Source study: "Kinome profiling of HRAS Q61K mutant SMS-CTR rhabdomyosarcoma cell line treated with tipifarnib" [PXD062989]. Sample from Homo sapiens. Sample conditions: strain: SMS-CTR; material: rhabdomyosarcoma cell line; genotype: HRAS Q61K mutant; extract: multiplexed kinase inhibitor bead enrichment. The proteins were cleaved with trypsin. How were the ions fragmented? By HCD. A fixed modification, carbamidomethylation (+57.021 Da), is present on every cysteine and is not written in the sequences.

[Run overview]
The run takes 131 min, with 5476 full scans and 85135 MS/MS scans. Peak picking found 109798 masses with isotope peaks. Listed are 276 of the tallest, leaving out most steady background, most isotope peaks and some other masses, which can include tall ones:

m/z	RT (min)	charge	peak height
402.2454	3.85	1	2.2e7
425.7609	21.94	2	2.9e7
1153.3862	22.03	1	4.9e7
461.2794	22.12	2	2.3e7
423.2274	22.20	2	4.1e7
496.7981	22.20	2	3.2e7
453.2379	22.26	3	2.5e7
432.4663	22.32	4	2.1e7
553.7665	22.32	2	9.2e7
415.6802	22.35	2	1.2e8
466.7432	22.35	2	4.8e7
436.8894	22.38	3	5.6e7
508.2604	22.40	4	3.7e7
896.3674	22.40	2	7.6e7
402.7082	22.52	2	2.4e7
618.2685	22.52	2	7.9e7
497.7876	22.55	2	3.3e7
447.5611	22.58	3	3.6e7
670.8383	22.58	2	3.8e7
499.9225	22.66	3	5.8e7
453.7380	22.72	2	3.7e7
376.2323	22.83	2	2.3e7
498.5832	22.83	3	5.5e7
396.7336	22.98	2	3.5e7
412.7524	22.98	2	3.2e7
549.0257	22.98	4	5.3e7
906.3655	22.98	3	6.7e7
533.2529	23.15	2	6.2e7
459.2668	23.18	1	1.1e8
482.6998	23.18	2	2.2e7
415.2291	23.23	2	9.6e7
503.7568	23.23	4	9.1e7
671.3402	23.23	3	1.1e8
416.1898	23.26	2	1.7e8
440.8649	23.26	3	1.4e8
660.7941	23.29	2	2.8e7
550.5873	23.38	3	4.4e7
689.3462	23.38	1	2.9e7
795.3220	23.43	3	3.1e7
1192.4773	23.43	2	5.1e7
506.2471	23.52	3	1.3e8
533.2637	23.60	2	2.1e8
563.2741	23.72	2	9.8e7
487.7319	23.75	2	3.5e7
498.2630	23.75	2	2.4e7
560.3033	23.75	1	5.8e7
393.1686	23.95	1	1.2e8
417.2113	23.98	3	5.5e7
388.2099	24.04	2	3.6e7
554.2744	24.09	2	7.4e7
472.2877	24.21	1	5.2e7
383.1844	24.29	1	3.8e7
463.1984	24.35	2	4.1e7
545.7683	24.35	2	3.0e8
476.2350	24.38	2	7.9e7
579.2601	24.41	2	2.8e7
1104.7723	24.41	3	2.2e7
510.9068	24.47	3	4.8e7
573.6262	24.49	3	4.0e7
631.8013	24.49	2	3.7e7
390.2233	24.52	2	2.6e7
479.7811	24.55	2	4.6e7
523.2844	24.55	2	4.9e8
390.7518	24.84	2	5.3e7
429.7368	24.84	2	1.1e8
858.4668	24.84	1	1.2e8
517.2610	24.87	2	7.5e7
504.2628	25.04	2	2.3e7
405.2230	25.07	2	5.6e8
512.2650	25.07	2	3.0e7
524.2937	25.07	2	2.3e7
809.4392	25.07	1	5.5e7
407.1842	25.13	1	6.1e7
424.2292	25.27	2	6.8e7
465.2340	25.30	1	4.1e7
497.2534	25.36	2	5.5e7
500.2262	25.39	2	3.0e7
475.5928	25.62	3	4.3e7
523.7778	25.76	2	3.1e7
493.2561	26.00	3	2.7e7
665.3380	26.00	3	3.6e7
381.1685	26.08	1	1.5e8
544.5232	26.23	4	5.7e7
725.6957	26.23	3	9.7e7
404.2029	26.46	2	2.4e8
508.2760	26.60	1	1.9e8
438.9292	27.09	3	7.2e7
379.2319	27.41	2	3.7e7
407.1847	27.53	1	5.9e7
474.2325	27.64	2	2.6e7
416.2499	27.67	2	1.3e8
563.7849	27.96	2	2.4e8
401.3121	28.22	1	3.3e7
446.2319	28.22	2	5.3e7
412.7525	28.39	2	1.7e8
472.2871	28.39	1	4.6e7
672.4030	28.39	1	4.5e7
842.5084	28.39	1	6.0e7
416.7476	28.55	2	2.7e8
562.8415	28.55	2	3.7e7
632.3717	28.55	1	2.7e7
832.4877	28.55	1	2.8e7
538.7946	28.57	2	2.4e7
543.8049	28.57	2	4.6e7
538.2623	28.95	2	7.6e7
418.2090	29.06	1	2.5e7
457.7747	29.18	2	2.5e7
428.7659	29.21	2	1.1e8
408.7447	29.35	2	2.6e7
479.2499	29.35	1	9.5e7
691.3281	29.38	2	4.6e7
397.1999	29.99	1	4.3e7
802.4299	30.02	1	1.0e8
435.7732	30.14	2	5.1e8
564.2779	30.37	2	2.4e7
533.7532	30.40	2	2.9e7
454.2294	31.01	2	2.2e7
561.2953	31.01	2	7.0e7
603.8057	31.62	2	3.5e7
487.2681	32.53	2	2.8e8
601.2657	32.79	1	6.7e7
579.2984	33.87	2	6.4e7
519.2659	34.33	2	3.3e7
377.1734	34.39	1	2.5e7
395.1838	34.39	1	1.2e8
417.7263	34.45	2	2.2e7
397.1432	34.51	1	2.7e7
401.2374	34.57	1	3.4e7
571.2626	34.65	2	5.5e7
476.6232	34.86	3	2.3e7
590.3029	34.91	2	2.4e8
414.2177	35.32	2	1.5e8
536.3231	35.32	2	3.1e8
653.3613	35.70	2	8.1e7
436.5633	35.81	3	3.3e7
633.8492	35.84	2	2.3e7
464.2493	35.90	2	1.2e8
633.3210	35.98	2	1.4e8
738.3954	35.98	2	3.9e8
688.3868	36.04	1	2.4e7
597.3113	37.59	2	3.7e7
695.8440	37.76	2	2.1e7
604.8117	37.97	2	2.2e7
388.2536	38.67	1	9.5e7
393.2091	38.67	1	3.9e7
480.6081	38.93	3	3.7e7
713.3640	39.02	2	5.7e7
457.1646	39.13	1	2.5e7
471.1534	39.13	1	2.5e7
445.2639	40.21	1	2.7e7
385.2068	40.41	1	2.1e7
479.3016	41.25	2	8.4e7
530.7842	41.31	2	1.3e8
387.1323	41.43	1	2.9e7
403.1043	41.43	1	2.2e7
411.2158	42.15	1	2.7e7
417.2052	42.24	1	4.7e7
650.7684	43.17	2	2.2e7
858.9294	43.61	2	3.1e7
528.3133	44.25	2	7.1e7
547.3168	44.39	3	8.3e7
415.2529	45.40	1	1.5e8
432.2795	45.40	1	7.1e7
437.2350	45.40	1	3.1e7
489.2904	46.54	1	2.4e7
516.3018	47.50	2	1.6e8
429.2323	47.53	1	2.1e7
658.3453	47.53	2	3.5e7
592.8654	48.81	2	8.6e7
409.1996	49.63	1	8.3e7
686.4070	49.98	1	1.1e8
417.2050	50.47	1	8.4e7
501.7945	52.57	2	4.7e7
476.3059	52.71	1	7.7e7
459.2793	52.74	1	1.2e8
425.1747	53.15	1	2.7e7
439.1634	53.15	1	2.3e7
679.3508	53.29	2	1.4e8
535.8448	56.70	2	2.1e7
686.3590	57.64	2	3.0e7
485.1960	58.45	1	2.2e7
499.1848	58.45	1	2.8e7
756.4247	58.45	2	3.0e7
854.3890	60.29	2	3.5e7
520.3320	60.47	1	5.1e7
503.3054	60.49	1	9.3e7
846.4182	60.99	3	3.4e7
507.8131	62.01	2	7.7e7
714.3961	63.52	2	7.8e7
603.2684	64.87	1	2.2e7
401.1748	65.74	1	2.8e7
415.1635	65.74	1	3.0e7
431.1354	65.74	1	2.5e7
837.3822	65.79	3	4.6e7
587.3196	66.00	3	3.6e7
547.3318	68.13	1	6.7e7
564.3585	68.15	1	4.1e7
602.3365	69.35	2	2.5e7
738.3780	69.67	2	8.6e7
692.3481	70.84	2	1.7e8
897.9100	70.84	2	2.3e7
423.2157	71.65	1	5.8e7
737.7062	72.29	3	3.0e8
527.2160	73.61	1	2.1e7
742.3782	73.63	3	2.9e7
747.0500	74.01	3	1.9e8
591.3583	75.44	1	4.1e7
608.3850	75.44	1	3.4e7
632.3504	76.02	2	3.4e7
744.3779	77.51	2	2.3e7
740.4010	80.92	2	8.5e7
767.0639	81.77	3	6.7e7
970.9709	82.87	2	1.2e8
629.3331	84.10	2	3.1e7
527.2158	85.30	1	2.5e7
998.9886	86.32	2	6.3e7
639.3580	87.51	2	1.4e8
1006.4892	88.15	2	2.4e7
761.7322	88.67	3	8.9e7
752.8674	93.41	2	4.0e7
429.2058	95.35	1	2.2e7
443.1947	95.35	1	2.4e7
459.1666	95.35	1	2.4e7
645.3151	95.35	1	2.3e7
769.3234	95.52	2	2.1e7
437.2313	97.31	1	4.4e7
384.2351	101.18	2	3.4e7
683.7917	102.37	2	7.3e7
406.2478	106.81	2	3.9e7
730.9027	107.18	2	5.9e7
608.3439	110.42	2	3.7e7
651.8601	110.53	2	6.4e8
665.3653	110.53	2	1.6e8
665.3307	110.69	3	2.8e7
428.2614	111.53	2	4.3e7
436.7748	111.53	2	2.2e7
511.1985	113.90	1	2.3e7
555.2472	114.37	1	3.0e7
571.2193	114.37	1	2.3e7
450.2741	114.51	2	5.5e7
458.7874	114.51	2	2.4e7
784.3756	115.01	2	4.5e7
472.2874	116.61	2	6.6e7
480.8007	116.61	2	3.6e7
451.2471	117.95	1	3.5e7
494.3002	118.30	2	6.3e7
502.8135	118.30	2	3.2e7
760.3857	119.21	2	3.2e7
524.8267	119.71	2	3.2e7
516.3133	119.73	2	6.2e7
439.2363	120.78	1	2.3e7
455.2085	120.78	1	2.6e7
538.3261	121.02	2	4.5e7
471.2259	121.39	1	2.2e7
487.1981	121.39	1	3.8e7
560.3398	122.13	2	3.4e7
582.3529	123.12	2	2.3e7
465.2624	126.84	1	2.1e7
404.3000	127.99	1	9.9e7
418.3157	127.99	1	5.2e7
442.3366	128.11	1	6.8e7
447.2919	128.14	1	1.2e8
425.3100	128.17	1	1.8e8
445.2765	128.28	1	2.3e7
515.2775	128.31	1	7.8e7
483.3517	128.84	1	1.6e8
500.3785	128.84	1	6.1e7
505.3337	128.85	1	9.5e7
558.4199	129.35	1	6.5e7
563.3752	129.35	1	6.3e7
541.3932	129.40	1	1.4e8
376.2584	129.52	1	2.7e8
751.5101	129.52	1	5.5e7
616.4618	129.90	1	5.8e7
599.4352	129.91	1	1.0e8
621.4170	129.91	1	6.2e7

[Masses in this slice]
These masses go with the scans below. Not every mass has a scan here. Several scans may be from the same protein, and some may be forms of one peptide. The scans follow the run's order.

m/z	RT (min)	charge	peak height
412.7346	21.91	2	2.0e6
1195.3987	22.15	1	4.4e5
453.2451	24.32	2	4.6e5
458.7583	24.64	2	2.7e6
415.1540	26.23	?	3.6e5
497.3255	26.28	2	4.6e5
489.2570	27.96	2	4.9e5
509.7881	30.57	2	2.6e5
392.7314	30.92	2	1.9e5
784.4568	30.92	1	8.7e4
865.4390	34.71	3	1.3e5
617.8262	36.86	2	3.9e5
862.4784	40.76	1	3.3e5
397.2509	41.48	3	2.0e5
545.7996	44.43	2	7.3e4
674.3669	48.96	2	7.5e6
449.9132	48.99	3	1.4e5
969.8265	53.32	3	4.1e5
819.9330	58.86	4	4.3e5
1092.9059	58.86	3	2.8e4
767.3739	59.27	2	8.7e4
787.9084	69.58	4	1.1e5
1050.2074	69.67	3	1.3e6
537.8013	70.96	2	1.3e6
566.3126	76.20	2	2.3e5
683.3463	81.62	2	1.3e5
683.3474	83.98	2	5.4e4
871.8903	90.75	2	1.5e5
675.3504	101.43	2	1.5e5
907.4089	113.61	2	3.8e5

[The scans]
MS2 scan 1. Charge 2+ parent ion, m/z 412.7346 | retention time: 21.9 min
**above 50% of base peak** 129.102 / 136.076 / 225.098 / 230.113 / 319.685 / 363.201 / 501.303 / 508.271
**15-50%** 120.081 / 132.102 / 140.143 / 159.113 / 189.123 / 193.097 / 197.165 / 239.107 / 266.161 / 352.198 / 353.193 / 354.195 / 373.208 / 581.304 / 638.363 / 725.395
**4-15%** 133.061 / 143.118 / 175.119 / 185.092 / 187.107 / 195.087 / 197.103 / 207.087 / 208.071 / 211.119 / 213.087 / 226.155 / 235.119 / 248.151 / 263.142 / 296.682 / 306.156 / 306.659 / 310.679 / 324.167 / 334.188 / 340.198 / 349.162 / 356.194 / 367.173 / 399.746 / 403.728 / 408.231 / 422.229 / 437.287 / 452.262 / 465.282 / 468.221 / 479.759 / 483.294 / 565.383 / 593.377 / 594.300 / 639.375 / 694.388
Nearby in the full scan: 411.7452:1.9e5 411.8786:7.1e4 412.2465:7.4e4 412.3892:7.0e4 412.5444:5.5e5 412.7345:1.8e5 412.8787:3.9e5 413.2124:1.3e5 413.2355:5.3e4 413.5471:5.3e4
Match: VSHKPSGL
Estimated confidence: 0.99
Interpreted peaks:
  363.201 y7++
  319.685 y6++
  501.303 y5
  159.113 a2
  373.208 y4
  354.195 y7-H2O++
  353.193 int(SHK)
  132.102 y1
  725.395 y7
  638.363 y6
  189.123 y2
  187.107 b2
  306.156 b3-H2O
  324.167 b3
  452.262 b4
  310.679 y6-H2O++
  483.294 y5-H2O
  403.728 parent-H2O++

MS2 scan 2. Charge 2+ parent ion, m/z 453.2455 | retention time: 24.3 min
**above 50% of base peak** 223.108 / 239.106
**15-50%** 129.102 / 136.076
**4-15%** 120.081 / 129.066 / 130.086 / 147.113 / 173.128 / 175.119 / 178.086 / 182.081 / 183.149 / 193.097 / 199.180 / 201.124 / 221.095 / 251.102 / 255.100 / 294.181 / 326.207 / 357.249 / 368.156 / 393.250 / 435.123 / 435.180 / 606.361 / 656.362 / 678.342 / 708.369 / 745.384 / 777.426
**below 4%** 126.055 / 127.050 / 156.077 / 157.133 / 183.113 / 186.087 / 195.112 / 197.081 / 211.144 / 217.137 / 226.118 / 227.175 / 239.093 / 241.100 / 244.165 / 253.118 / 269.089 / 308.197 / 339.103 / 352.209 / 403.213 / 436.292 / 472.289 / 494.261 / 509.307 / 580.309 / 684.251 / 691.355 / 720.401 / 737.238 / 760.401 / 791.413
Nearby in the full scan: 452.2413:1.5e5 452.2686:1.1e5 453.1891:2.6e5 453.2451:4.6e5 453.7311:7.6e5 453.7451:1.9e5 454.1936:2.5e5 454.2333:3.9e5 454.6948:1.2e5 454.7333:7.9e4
Match: GAGNGGVVFK
Estimated confidence: 0.99
Interpreted peaks:
  129.102 y1-H2O
  147.113 y1
  129.066 b2
  606.361 y6
  294.181 y2
  120.081 F immonium
  777.426 y8
  130.086 y1-NH3
  393.250 y3
  760.401 y8-NH3
  720.401 y7
  186.087 b3

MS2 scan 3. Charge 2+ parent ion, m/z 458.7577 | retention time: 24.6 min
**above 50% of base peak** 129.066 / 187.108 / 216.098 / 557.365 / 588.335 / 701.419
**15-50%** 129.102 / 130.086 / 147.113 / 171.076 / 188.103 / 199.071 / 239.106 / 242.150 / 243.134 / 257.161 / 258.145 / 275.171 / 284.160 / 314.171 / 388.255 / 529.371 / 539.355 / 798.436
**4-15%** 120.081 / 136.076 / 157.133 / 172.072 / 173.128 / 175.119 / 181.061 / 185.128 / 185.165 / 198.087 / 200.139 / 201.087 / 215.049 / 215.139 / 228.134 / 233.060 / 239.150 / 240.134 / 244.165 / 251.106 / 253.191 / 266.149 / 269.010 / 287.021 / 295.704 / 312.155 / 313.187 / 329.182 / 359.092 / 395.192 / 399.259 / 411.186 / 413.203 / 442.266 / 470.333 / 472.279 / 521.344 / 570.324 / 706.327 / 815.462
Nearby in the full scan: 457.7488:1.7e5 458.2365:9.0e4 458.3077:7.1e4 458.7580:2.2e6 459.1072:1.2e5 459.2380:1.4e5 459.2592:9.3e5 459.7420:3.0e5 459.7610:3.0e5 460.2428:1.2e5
Match: TNLEALQK
Estimated confidence: 0.99
Interpreted peaks:
  216.098 b2
  701.419 y6
  588.335 y5
  258.145 y2-NH3
  275.171 y2
  129.102 y1-H2O
  147.113 y1
  314.171 int(LEA)
  257.161 y2-H2O
  388.255 y3
  130.086 y1-NH3
  199.071 b2-NH3
  798.436 y7-NH3
  188.103 a2
  570.324 y5-H2O
  815.462 y7
  198.087 b2-H2O
  313.187 int(ALQ)
  329.182 b3
  312.155 b3-NH3
  442.266 y4-NH3

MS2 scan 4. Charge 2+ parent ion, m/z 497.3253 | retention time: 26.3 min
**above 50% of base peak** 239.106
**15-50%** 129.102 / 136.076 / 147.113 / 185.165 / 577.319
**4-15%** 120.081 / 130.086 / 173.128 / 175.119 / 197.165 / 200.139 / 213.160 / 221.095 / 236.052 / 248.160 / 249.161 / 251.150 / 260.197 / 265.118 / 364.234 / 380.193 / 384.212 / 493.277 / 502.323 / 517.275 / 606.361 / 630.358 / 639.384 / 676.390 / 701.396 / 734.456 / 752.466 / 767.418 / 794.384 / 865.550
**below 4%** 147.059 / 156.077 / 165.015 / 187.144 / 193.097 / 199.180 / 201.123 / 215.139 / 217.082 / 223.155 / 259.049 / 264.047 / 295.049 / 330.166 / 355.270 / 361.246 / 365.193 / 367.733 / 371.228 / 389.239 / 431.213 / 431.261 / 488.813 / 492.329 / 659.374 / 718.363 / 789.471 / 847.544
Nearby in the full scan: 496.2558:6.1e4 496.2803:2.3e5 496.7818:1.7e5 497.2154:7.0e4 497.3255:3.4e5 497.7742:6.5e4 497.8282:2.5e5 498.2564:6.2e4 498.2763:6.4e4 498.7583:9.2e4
Match: KLIHLEIK
Estimated confidence: 0.99
Interpreted peaks:
  129.102 y1-H2O
  147.113 y1
  639.384 y5
  752.466 y6
  130.086 y1-NH3
  260.197 y2
  865.550 y7
  734.456 b6
  502.323 y4
  367.733 b6++
  847.544 b7
  389.239 y3
  492.329 b4
  371.228 y3-H2O
  488.813 parent-NH3++
  355.270 b3

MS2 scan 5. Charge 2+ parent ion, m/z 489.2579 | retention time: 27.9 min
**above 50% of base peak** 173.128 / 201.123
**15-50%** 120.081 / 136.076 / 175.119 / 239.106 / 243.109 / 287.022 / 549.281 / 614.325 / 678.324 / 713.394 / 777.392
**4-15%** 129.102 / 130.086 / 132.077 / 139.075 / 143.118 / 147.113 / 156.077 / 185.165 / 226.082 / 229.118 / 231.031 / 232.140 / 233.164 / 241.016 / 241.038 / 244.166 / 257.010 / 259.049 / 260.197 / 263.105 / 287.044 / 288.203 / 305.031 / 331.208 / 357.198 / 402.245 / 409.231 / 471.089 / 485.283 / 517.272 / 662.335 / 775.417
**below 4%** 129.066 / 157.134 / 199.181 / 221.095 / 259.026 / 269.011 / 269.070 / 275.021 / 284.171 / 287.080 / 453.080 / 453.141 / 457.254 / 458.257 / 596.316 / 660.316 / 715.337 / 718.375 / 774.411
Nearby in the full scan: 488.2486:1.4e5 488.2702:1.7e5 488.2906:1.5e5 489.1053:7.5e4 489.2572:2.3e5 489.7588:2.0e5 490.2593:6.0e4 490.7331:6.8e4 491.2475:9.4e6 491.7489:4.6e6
Match: SLVEM(ox)AVGR
Estimated confidence: 0.99
Interpreted peaks:
  173.128 a2
  201.123 b2
  713.394 y7-CH4SO
  614.325 y6-CH4SO
  678.324 y6
  777.392 y7
  549.281 y5
  175.119 y1
  402.245 y4
  232.140 y2
  485.283 y5-CH4SO
  331.208 y3
  660.316 y6-H2O

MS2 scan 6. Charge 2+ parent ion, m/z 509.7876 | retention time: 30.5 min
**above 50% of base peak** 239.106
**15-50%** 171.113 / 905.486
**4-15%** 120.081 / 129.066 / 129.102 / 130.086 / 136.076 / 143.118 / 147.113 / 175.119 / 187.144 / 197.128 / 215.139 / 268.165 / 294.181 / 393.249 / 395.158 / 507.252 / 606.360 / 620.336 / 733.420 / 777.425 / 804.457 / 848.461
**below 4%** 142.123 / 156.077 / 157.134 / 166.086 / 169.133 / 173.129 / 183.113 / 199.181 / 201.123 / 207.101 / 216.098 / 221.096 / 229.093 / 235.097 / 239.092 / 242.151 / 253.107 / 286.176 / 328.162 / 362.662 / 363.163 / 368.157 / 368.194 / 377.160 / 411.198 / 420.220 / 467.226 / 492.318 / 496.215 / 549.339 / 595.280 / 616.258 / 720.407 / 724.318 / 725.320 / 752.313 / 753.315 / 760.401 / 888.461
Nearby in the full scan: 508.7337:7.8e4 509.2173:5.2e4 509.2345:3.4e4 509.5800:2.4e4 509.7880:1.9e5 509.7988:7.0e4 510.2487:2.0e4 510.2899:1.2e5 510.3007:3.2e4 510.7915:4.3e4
Relative to scan 2, this peptide measures about 113.08 Da heavier. The peaks in common include that scan's y1, y2, y3, y6, y7 and y8. Moved by the same mass: scan 2's b2 to 242.151 (b3 here).
Match: LGAGNGGVVFK
Estimated confidence: 0.99
Interpreted peaks:
  171.113 b2
  905.486 y10
  120.081 F immonium
  294.181 y2
  777.425 y8
  147.113 y1
  129.102 y1-H2O
  393.249 y3
  606.360 y6
  143.118 a2
  848.461 y9
  130.086 y1-NH3
  242.151 b3
  720.407 y7
  229.093 int(GNG)
  888.461 y10-NH3
  549.339 y5
  492.318 y4
  760.401 y8-NH3
  328.162 int(NGGV)

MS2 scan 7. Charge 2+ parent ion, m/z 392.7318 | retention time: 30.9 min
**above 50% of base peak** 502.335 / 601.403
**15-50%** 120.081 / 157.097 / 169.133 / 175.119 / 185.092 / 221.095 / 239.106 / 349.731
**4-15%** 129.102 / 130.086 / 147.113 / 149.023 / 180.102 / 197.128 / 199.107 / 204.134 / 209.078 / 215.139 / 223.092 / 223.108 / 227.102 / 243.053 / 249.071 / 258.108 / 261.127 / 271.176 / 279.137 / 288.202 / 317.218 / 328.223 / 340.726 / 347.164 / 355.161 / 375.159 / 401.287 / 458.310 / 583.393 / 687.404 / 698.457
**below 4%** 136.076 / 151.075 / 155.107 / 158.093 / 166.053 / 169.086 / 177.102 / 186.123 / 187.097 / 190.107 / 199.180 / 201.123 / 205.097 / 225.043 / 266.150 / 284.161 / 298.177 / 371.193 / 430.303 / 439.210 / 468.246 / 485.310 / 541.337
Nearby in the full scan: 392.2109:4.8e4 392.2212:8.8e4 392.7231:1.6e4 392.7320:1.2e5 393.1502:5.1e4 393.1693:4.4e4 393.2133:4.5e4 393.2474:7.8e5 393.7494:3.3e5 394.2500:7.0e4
Match: PEQILGK
Estimated confidence: 0.85
Interpreted peaks:
  204.134 y2
  129.102 y1-H2O
  355.161 b3
  147.113 y1
  317.218 y3
  199.107 a2
  130.086 y1-NH3
  687.404 y6
  227.102 b2
  186.123 y2-H2O
  468.246 b4
  541.337 y5-NH3
  430.303 y4

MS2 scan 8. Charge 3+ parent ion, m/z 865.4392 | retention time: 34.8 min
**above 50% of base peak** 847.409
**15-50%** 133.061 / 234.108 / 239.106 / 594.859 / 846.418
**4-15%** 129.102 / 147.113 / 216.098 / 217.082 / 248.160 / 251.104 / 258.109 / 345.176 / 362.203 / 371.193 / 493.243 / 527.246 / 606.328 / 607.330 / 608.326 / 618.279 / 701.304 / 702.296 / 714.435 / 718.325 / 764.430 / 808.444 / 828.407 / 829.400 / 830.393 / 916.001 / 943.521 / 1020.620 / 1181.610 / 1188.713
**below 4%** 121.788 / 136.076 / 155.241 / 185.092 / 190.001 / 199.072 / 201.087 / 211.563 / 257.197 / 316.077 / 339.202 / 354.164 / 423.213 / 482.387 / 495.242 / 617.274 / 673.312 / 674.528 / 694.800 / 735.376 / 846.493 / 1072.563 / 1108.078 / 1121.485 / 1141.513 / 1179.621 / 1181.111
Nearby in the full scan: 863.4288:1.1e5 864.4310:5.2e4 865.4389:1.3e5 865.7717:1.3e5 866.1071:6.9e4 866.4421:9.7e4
Match: KKPTPIQLNPAPDGSAVNGTSSAETN
Estimated confidence: 0.90
Interpreted peaks:
  133.061 y1
  234.108 y2
  594.859 b11++
  217.082 y2-NH3
  1020.620 b9
  1188.713 b11
  216.098 y2-H2O
  129.102 b2++
  527.246 int(PDGSAV)
  1181.610 b24++ isotope
  808.444 b16++
  1108.078 b23-NH3++
  257.197 b2
  1181.111 b24++
  339.202 int(PIQ)

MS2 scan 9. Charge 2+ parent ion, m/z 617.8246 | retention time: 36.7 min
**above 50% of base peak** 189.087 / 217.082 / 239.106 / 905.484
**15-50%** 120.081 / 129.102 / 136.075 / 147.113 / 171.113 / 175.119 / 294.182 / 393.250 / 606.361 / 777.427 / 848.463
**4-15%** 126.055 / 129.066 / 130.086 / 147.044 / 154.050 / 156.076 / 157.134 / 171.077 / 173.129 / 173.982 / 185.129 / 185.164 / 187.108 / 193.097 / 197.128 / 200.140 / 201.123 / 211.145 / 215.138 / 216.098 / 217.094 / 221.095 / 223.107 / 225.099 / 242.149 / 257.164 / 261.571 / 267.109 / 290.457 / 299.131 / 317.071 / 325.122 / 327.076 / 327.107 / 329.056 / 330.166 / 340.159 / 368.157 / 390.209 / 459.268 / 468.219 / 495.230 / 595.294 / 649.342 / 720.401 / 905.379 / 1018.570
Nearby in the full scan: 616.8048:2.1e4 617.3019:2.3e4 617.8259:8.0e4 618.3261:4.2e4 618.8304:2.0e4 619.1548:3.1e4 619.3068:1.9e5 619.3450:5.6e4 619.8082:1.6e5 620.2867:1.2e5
Relative to scan 6, the neutral mass is about 216.07 Da heavier. Shared peaks include scan 6's y1, y2, y3, y6, y7, y8, y9 and y10.
Match: SELGAGNGGVVFK
Estimated confidence: 0.99
Interpreted peaks:
  217.082 b2
  905.484 y10
  189.087 a2
  777.427 y8
  129.102 y1-H2O
  393.250 y3
  120.081 F immonium
  147.113 y1
  848.463 y9
  294.182 y2
  171.113 int(LG)
  606.361 y6
  1018.570 y11
  130.086 y1-NH3
  720.401 y7
  129.066 int(GA)
  242.149 int(LGA)
  330.166 b3

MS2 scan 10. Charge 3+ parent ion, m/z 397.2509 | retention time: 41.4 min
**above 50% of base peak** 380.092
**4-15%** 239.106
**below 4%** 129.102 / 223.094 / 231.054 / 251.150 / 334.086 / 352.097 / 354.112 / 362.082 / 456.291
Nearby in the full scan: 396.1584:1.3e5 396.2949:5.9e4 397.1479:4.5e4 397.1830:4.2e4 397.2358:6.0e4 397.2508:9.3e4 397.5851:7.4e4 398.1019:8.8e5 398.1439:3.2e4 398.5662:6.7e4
Match: IHLEIKPAIR
Estimated confidence: 0.35
Interpreted peaks:
  456.291 y4
  251.150 b2

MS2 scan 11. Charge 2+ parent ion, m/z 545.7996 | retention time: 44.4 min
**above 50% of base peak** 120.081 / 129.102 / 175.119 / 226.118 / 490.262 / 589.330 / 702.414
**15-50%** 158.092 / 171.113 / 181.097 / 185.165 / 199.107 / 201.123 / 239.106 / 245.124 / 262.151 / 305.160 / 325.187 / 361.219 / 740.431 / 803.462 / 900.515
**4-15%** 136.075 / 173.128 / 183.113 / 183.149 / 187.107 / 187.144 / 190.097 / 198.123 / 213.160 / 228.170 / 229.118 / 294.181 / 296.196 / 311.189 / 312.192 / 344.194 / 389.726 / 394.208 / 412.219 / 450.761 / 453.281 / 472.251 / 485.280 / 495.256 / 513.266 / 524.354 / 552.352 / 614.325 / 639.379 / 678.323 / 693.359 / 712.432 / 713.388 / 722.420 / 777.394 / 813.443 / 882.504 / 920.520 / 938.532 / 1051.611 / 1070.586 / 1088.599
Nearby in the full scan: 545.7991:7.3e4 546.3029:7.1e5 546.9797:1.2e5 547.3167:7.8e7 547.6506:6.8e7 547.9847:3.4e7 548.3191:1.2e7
Compared with scan 5, this peptide measures about 113.08 Da heavier. Recurring here: scan 5's y1, y6 and y7.
Match: LSLVEM(ox)AVGR
Estimated confidence: 0.70
Interpreted peaks:
  175.119 y1
  158.092 y1-NH3
  201.123 b2
  173.128 a2
  614.325 y6-CH4SO
  678.323 y6
  777.394 y7
  296.196 b3-H2O
  183.113 b2-H2O
  485.280 y5-CH4SO

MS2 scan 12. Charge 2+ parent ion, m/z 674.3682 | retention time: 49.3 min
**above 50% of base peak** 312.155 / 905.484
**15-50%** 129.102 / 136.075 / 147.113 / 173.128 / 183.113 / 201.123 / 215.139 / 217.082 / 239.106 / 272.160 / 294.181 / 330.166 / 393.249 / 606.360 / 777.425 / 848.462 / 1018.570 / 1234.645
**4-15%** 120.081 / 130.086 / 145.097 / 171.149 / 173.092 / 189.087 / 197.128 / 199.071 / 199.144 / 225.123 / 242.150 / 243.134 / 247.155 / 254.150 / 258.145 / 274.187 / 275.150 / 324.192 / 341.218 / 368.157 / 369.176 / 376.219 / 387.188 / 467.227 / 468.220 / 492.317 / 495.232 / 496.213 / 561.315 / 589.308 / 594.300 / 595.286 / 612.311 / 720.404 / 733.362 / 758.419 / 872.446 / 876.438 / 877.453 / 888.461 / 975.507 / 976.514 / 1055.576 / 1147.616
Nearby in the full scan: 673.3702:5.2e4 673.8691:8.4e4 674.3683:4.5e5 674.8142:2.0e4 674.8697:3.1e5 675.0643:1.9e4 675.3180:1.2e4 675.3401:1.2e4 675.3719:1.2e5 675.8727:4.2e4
Relative to scan 9, the neutral mass is about 113.09 Da heavier. Recurring here: scan 9's y2, y3, y6, y7, y8, y9, y10 and y11. Moved by the same mass: that scan's b2 to 330.166 (b3 here).
Match: ISELGAGNGGVVFK
Estimated confidence: 0.99
Interpreted peaks:
  905.484 y10
  312.155 b3-H2O
  777.425 y8
  183.113 b2-H2O
  330.166 b3
  201.123 b2
  1018.570 y11
  294.181 y2
  393.249 y3
  147.113 y1
  217.082 int(SE)
  848.462 y9
  129.102 y1-H2O
  215.139 int(EL-CO)
  1234.645 y13
  606.360 y6
  173.128 a2
  120.081 F immonium
  199.071 int(SE-H2O)
  130.086 y1-NH3
  225.123 int(EL-H2O)
  720.404 y7
  376.219 y3-NH3
  387.188 int(SELG)
  1147.616 y12
  242.150 int(LGA)
  189.087 int(SE-CO)
  171.149 int(VV-CO)
  888.461 y10-NH3
  243.134 int(EL)
  199.144 int(VV)
  492.317 y4

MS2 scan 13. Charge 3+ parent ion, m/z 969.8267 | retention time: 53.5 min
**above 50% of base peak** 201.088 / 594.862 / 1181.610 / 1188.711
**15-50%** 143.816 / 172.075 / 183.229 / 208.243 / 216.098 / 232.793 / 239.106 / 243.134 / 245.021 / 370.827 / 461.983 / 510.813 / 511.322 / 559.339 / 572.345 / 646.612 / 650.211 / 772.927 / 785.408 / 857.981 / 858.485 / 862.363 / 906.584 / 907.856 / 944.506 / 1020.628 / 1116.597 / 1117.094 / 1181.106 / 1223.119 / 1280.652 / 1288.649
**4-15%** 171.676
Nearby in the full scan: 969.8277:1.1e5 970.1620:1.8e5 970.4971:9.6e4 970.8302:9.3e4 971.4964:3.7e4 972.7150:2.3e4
Against scan 8, the neutral mass is about 313.16 Da heavier. Recurring here: that scan's b9, b11, b11++ and b24++.
Match: KKPTPIQLNPAPDGSAVNGTSSAETNLEA
Estimated confidence: 0.90
Interpreted peaks:
  594.862 b11++
  201.088 y2-H2O
  1181.610 b24++ isotope
  1188.711 b11
  1117.094 b23++ isotope
  243.134 int(LE)
  858.485 b17++ isotope
  1020.628 b9
  510.813 b9++
  906.584 b8
  1288.649 b26++
  1181.106 b24++
  1116.597 b23++
  857.981 b17++
  216.098 int(TN)
  1223.119 b25-NH3++
  559.339 b10++
  772.927 b15++

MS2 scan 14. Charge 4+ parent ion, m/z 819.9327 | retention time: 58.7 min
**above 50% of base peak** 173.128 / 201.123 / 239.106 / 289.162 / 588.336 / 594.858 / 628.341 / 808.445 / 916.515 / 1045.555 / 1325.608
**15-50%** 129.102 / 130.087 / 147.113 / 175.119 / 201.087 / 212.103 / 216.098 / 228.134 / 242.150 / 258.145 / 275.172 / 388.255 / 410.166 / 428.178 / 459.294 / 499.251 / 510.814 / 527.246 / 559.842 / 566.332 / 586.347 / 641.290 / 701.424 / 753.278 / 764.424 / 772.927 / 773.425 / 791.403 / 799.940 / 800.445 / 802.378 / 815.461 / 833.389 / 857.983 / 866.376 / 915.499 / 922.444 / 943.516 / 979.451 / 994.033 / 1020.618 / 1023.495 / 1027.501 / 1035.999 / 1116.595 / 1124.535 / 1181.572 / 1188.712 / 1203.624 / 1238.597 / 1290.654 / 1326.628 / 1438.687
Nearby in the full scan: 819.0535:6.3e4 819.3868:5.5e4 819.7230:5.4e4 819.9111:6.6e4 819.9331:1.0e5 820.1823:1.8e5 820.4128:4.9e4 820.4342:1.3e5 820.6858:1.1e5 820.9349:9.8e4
Against scan 13, the neutral mass is about 369.24 Da heavier. The peaks in common include that scan's b9, b9++, b11, b11++, b15++ and b17++.
Match: KKPTPIQLNPAPDGSAVNGTSSAETNLEALQK
Estimated confidence: 0.99
Interpreted peaks:
  594.858 b11++
  916.515 y8
  1045.555 y9
  588.336 y5
  808.445 b16++
  459.294 y4
  1188.712 b11
  1020.618 b9
  857.983 b17++
  701.424 y6
  815.461 y7
  1116.595 y10
  129.102 b2++
  510.814 b9++
  388.255 y3
  275.172 y2
  258.145 y2-NH3
  147.113 y1
  943.516 b19++
  1290.654 y12
  773.425 b15++ isotope
  1203.624 y11
  1035.999 y21-H2O++
  130.087 y1-NH3
  527.246 int(PDGSAV)
  242.150 int(IQ)
  428.178 int(PDGSA)
  586.347 b11-NH3++
  800.445 b16-NH3++ isotope
  228.134 int(LN)
  772.927 b15++
  799.940 b16-NH3++
  216.098 int(TN)
  201.087 int(AE)
  566.332 int(PIQLN)
  994.033 b20++
  212.103 int(NP)

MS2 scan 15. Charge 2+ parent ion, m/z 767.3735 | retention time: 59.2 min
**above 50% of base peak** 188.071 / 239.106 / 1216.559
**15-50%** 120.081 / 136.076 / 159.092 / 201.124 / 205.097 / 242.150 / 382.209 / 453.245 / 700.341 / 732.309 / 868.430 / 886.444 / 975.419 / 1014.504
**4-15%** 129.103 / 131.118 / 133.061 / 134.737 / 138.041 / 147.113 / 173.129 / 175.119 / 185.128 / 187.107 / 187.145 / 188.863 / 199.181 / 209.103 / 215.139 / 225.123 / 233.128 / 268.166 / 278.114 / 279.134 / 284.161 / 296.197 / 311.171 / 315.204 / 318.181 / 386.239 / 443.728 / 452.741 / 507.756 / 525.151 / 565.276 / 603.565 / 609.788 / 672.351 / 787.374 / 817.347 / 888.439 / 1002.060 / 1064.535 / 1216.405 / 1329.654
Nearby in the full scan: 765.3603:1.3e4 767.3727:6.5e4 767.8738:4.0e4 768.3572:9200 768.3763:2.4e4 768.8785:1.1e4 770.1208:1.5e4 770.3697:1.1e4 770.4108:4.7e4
Match: LQGTHYSVQSDIW
Estimated confidence: 0.99
Interpreted peaks:
  1216.559 b11
  205.097 y1
  159.092 W immonium
  136.076 Y immonium
  886.444 b8
  382.209 b4-H2O
  868.430 b8-H2O
  700.341 b6
  1014.504 b9
  242.150 b2
  318.181 y2
  787.374 b7
  507.756 b9++
  1329.654 b12
  672.351 a6
  225.123 b2-NH3
  443.728 b8++

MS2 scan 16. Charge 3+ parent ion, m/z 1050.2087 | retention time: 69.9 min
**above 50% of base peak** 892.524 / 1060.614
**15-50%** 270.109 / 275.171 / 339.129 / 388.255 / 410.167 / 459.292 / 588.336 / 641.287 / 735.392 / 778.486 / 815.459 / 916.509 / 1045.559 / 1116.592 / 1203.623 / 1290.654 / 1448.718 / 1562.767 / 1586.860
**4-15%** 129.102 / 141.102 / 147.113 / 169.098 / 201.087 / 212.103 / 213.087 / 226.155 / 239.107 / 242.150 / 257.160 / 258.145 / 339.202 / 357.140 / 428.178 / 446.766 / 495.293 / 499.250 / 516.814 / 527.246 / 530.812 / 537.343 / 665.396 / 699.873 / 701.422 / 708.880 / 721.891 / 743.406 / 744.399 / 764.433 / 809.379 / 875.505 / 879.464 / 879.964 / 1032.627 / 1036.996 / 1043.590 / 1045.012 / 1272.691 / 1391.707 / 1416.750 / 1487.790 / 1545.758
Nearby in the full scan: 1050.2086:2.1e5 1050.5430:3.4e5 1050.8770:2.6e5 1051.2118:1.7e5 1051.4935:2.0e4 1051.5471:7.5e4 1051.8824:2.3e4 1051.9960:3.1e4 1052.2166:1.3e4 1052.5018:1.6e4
Against scan 14, this peptide measures about 128.10 Da lighter. The peaks in common include that scan's y5, y6, y7, y8, y9, y10, y11 and y12. Moved by the same mass, divided by the ion's charge: scan 14's b9 to 892.524 (b8 here), b9++ to 446.766 (b8++ here), b11 to 1060.614 (b10 here), b11++ to 530.812 (b10++ here), b15++ to 708.880 (b14++ here).
Match: KPTPIQLNPAPDGSAVNGTSSAETNLEALQK
Estimated confidence: 0.99
Interpreted peaks:
  1060.614 b10
  892.524 b8
  1290.654 y12
  1562.767 y15
  459.292 y4
  1203.623 y11
  916.509 y8
  1045.559 y9
  1116.592 y10
  588.336 y5
  1448.718 y14
  388.255 y3
  778.486 b7
  815.459 y7
  275.171 y2
  270.109 int(PDG)
  735.392 b15-H2O++
  1586.860 b16
  428.178 int(PDGSA)
  1487.790 b15
  1272.691 b12
  1391.707 y13
  701.422 y6
  258.145 y2-NH3
  495.293 b9++
  357.140 int(PDGS)
  1045.012 y21++
  226.155 b2
  446.766 b8++
  530.812 b10++
  129.102 y1-H2O
  213.087 int(PD)
  339.202 int(PIQ)
  527.246 int(PDGSAV)
  147.113 y1
  257.160 y2-H2O
  744.399 b15++
  1545.758 y15-NH3
  879.964 b18++ isotope
  875.505 b8-NH3
  537.343 b5
  169.098 int(PA)
  1032.627 a10
  879.464 b18++
  1043.590 b10-NH3
  242.150 int(IQ)
  665.396 b6
  699.873 b14-H2O++
  708.880 b14++
  1416.750 b14
  212.103 int(NP)
  141.102 int(PA-CO)
  201.087 int(AE)

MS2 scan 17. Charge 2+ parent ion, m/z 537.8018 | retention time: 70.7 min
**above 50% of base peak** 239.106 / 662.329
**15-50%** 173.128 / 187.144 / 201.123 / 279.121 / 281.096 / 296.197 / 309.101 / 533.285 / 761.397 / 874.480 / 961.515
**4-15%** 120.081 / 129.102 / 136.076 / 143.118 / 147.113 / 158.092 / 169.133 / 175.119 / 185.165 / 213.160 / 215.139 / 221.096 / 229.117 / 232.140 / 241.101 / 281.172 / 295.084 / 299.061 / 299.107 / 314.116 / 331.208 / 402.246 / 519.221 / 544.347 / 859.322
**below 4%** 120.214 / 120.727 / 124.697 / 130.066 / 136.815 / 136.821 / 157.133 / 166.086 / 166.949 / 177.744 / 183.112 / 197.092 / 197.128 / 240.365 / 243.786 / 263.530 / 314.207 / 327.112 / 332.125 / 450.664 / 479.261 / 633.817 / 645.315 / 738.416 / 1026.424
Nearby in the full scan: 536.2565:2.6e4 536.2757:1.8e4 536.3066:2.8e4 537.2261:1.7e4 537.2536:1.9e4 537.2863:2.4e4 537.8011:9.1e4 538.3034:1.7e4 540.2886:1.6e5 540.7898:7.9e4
Against scan 5, the neutral mass is about 97.09 Da heavier. Shared peaks include scan 5's y1, y2, y3 and y4. Moved by the same mass: scan 5's y7 to 874.480 (y8 here).
Match: LSLVEMAVGR
Estimated confidence: 0.99
Interpreted peaks:
  662.329 y6
  761.397 y7
  296.197 b3-H2O
  533.285 y5
  201.123 b2
  961.515 y9
  874.480 y8
  173.128 a2
  402.246 y4
  232.140 y2
  331.208 y3
  175.119 y1
  158.092 y1-NH3
  314.116 int(EMA-H2O)
  314.207 b3
  332.125 int(EMA)
  183.112 b2-H2O

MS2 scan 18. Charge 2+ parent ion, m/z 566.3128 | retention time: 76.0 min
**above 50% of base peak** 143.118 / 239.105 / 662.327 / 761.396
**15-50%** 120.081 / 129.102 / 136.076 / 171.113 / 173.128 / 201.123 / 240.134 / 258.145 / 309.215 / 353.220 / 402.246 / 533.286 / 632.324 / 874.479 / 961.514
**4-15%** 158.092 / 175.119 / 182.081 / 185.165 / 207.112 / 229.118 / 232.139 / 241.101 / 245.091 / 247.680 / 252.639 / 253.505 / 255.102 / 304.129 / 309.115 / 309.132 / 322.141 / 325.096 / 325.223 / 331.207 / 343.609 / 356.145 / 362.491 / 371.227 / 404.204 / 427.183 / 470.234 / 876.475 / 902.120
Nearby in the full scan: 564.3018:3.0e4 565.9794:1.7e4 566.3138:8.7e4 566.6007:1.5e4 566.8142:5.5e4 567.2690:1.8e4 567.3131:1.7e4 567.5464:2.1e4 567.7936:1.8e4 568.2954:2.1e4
Relative to scan 17, the neutral mass is about 57.02 Da heavier. Recurring here: that scan's y2, y3, y4, y5, y6, y7, y8 and y9. Moved by the same mass: scan 17's b2 to 258.145 (b3 here), b3 to 371.227 (b4 here).
Match: GLSLVEMAVGR
Estimated confidence: 0.99
Interpreted peaks:
  761.396 y7
  662.327 y6
  143.118 a2
  173.128 int(LS-CO)
  201.123 int(LS)
  533.286 y5
  258.145 b3
  961.514 y9
  171.113 b2
  240.134 b3-H2O
  353.220 b4-H2O
  402.246 y4
  874.479 y8
  175.119 y1
  232.139 y2
  229.118 int(VE)
  331.207 y3
  371.227 b4
  158.092 y1-NH3

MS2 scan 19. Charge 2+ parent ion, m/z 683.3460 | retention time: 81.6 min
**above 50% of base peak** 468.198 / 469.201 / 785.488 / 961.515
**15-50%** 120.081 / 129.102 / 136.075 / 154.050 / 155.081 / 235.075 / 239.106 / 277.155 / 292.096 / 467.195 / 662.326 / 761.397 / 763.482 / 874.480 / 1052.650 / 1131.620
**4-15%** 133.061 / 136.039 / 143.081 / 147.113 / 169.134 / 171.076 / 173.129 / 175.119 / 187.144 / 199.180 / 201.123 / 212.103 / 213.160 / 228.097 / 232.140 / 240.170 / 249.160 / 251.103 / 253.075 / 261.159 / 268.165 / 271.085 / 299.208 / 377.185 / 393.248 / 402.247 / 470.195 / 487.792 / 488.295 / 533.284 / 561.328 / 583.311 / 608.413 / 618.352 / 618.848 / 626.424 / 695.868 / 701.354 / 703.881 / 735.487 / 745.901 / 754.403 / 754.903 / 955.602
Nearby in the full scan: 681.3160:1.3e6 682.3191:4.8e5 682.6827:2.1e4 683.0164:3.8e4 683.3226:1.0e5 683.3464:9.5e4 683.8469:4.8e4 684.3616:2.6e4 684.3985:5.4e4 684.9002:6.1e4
Relative to scan 5, the neutral mass is about 388.18 Da heavier. The peaks in common include that scan's y1, y2 and y4.
Match: SM(ox)GLSLVEMAVGR
Estimated confidence: 0.99
Interpreted peaks:
  961.515 y9
  1131.620 y11
  292.096 b3
  761.397 y7
  235.075 b2
  874.480 y8
  662.326 y6
  533.284 y5
  232.140 y2
  175.119 y1
  171.076 b2-CH4SO
  402.247 y4
  228.097 b3-CH4SO

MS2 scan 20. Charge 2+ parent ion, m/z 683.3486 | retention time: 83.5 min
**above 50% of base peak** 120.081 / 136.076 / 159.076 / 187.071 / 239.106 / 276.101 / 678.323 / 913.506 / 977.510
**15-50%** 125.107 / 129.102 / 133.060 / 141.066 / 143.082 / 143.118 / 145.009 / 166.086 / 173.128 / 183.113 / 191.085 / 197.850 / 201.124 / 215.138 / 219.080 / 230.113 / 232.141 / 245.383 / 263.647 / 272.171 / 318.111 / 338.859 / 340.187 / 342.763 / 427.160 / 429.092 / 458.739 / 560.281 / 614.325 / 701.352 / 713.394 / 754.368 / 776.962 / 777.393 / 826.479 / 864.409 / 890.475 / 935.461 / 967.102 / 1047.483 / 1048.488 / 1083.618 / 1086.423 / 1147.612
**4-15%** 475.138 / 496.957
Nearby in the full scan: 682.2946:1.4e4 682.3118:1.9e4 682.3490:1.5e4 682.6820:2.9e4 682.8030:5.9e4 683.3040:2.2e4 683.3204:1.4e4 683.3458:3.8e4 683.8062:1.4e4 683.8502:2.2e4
Relative to scan 5, this peptide measures about 388.18 Da heavier. Recurring here: that scan's y2, y6 and y7.
Match: SMGLSLVEM(ox)AVGR
Estimated confidence: 0.99
Interpreted peaks:
  913.506 y9-CH4SO
  678.323 y6
  977.510 y9
  276.101 b3
  191.085 a2
  219.080 b2
  890.475 y8
  713.394 y7-CH4SO
  614.325 y6-CH4SO
  777.393 y7
  1083.618 y11-CH4SO
  826.479 y8-CH4SO
  232.141 y2
  1147.612 y11

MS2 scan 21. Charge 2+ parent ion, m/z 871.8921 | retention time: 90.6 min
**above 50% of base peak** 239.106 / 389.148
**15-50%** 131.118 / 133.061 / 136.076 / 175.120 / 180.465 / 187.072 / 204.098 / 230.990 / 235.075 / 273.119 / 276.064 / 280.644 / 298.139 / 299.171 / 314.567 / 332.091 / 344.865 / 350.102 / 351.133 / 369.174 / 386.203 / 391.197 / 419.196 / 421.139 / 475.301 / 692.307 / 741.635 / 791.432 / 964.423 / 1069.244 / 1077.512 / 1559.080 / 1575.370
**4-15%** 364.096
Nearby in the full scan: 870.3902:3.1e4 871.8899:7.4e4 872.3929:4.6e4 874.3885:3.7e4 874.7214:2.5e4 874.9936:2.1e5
Match: LCDFGVSGQLIDSM(ox)AN
Estimated confidence: 0.90
Interpreted peaks:
  389.148 b3
  204.098 y2
  350.102 int(DSM(ox))
  692.307 b6
  332.091 int(DSM(ox)-H2O)
  187.072 y2-NH3
  964.423 b9
  133.061 y1
  1077.512 b10
  421.139 y4-NH3
  386.203 int(SGQL)
  351.133 y3
  419.196 int(DFGV)
  273.119 int(SGQ)
  391.197 int(FGVS)
  299.171 int(GQL)

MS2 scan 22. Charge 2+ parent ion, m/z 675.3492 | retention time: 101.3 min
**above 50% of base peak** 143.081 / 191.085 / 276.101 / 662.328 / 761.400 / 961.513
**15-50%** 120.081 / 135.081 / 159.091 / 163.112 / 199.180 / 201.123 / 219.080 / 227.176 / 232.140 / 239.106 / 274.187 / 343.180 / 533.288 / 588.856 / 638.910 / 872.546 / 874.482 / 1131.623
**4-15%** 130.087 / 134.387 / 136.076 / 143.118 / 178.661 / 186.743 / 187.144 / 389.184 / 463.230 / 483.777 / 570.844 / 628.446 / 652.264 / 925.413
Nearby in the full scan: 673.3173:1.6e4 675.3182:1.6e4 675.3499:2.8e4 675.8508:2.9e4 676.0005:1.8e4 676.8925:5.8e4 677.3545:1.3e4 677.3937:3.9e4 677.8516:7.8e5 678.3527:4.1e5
Relative to scan 19, the neutral mass is about 15.99 Da lighter. Shared peaks include that scan's y2, y5, y6, y7, y8, y9 and y11. Moved by the same mass: scan 19's b2 to 219.080, b3 to 276.101.
Match: SMGLSLVEMAVGR
Estimated confidence: 0.99
Interpreted peaks:
  961.513 y9
  276.101 b3
  761.400 y7
  662.328 y6
  191.085 a2
  1131.623 y11
  874.482 y8
  219.080 b2
  533.288 y5
  201.123 int(LS)
  232.140 y2
  389.184 b4

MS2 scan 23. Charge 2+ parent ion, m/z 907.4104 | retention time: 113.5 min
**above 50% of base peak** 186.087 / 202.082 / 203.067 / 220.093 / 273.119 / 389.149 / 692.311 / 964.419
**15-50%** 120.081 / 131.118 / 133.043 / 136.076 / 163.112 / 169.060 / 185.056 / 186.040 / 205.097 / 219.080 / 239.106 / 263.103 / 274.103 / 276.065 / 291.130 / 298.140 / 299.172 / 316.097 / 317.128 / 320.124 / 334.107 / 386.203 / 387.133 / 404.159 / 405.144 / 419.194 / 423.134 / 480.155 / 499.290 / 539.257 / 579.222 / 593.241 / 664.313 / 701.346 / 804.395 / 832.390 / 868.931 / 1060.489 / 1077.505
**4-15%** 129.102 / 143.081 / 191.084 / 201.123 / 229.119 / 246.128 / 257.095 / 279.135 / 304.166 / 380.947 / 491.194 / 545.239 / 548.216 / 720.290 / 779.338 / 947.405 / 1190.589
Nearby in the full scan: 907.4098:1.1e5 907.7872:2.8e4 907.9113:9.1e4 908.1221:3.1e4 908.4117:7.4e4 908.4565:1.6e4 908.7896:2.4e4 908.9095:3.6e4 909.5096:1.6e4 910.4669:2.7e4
Compared with scan 21, the neutral mass is about 71.04 Da heavier. Recurring here: scan 21's b3, b6, b9 and b10.
Match: LCDFGVSGQLIDSMANS
Estimated confidence: 0.99
Interpreted peaks:
  203.067 y2-NH3
  220.093 y2
  389.149 b3
  273.119 y3-H2O
  692.311 b6
  964.419 b9
  202.082 y2-H2O
  186.087 int(GQ)
  276.065 int(CD)
  274.103 y3-NH3
  405.144 y4-NH3
  664.313 a6
  1077.505 b10
  386.203 int(SGQL)
  334.107 int(DSM)
  316.097 int(DSM-H2O)
  320.124 int(DFG)
  480.155 int(CDFG)
  419.194 int(DFGV)
  291.130 y3
  120.081 F immonium
  219.080 int(SM)
  133.043 C(cam) immonium
  832.390 y8-H2O
  263.103 int(DF)
  299.172 int(GQL)
  205.097 int(FG)
  593.241 b5
  404.159 y4-H2O
  423.134 int(CDF)
  317.128 int(MAN)
  779.338 b7
  246.128 a2
  1190.589 b11
  304.166 int(FGV)
  720.290 y7-NH3
  491.194 y5-H2O
  201.123 int(ID-CO)
  191.084 int(SM-CO)
  229.119 int(ID)

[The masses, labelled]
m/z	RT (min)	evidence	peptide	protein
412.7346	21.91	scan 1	VSHKPSGL	MAP2K1
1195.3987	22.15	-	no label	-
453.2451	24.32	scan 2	GAGNGGVVFK	MAP2K1
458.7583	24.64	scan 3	TNLEALQK	MAP2K1
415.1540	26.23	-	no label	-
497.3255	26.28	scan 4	KLIHLEIK	MAP2K1 (or a close relative)
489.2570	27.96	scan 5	SLVEM(ox)AVGR	MAP2K1
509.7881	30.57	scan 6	LGAGNGGVVFK	MAP2K1
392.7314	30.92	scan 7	PEQILGK	MAP2K1
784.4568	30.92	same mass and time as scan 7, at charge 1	PEQILGK	MAP2K1
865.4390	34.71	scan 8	KKPTPIQLNPAPDGSAVNGTSSAETN	MAP2K1
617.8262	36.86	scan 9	SELGAGNGGVVFK	MAP2K1
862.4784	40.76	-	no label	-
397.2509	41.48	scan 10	IHLEIKPAIR (only a guess)	MAP2K1 (or a close relative), if the peptide is right
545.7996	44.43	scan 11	LSLVEM(ox)AVGR (uncertain)	MAP2K1, if the peptide is right
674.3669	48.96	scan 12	ISELGAGNGGVVFK	MAP2K1
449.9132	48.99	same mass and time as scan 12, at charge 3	ISELGAGNGGVVFK	MAP2K1
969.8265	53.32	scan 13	KKPTPIQLNPAPDGSAVNGTSSAETNLEA	MAP2K1
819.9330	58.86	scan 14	KKPTPIQLNPAPDGSAVNGTSSAETNLEALQK	MAP2K1
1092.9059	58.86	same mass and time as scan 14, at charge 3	KKPTPIQLNPAPDGSAVNGTSSAETNLEALQK	MAP2K1
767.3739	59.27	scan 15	LQGTHYSVQSDIW	MAP2K1 (or a close relative)
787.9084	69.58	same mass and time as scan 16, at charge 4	KPTPIQLNPAPDGSAVNGTSSAETNLEALQK	MAP2K1
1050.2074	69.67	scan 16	KPTPIQLNPAPDGSAVNGTSSAETNLEALQK	MAP2K1
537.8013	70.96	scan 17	LSLVEMAVGR	MAP2K1
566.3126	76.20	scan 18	GLSLVEMAVGR	MAP2K1
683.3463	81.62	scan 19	SM(ox)GLSLVEMAVGR	MAP2K1
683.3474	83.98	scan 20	SMGLSLVEM(ox)AVGR	MAP2K1
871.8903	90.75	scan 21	LCDFGVSGQLIDSM(ox)AN	MAP2K1 (or a close relative)
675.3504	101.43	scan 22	SMGLSLVEMAVGR	MAP2K1
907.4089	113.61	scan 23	LCDFGVSGQLIDSMANS	MAP2K1 (or a close relative)

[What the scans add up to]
- Scans 1, 2, 3, 4, 5, 6, 7, 8, 9, 12, 13, 14, 15, 16, 17, 18, 19, 20, 21, 22 and 23: 19 peptides of Dual specificity mitogen-activated protein kinase kinase 1 (MAP2K1, Q02750). These scans cover residues 4-35, 71-92, 97-104, 162-168, 206-222 and 235-260 of its 393 residues. 4 of the peptides could also come from a close relative. Scans 10 and 11 may belong here too.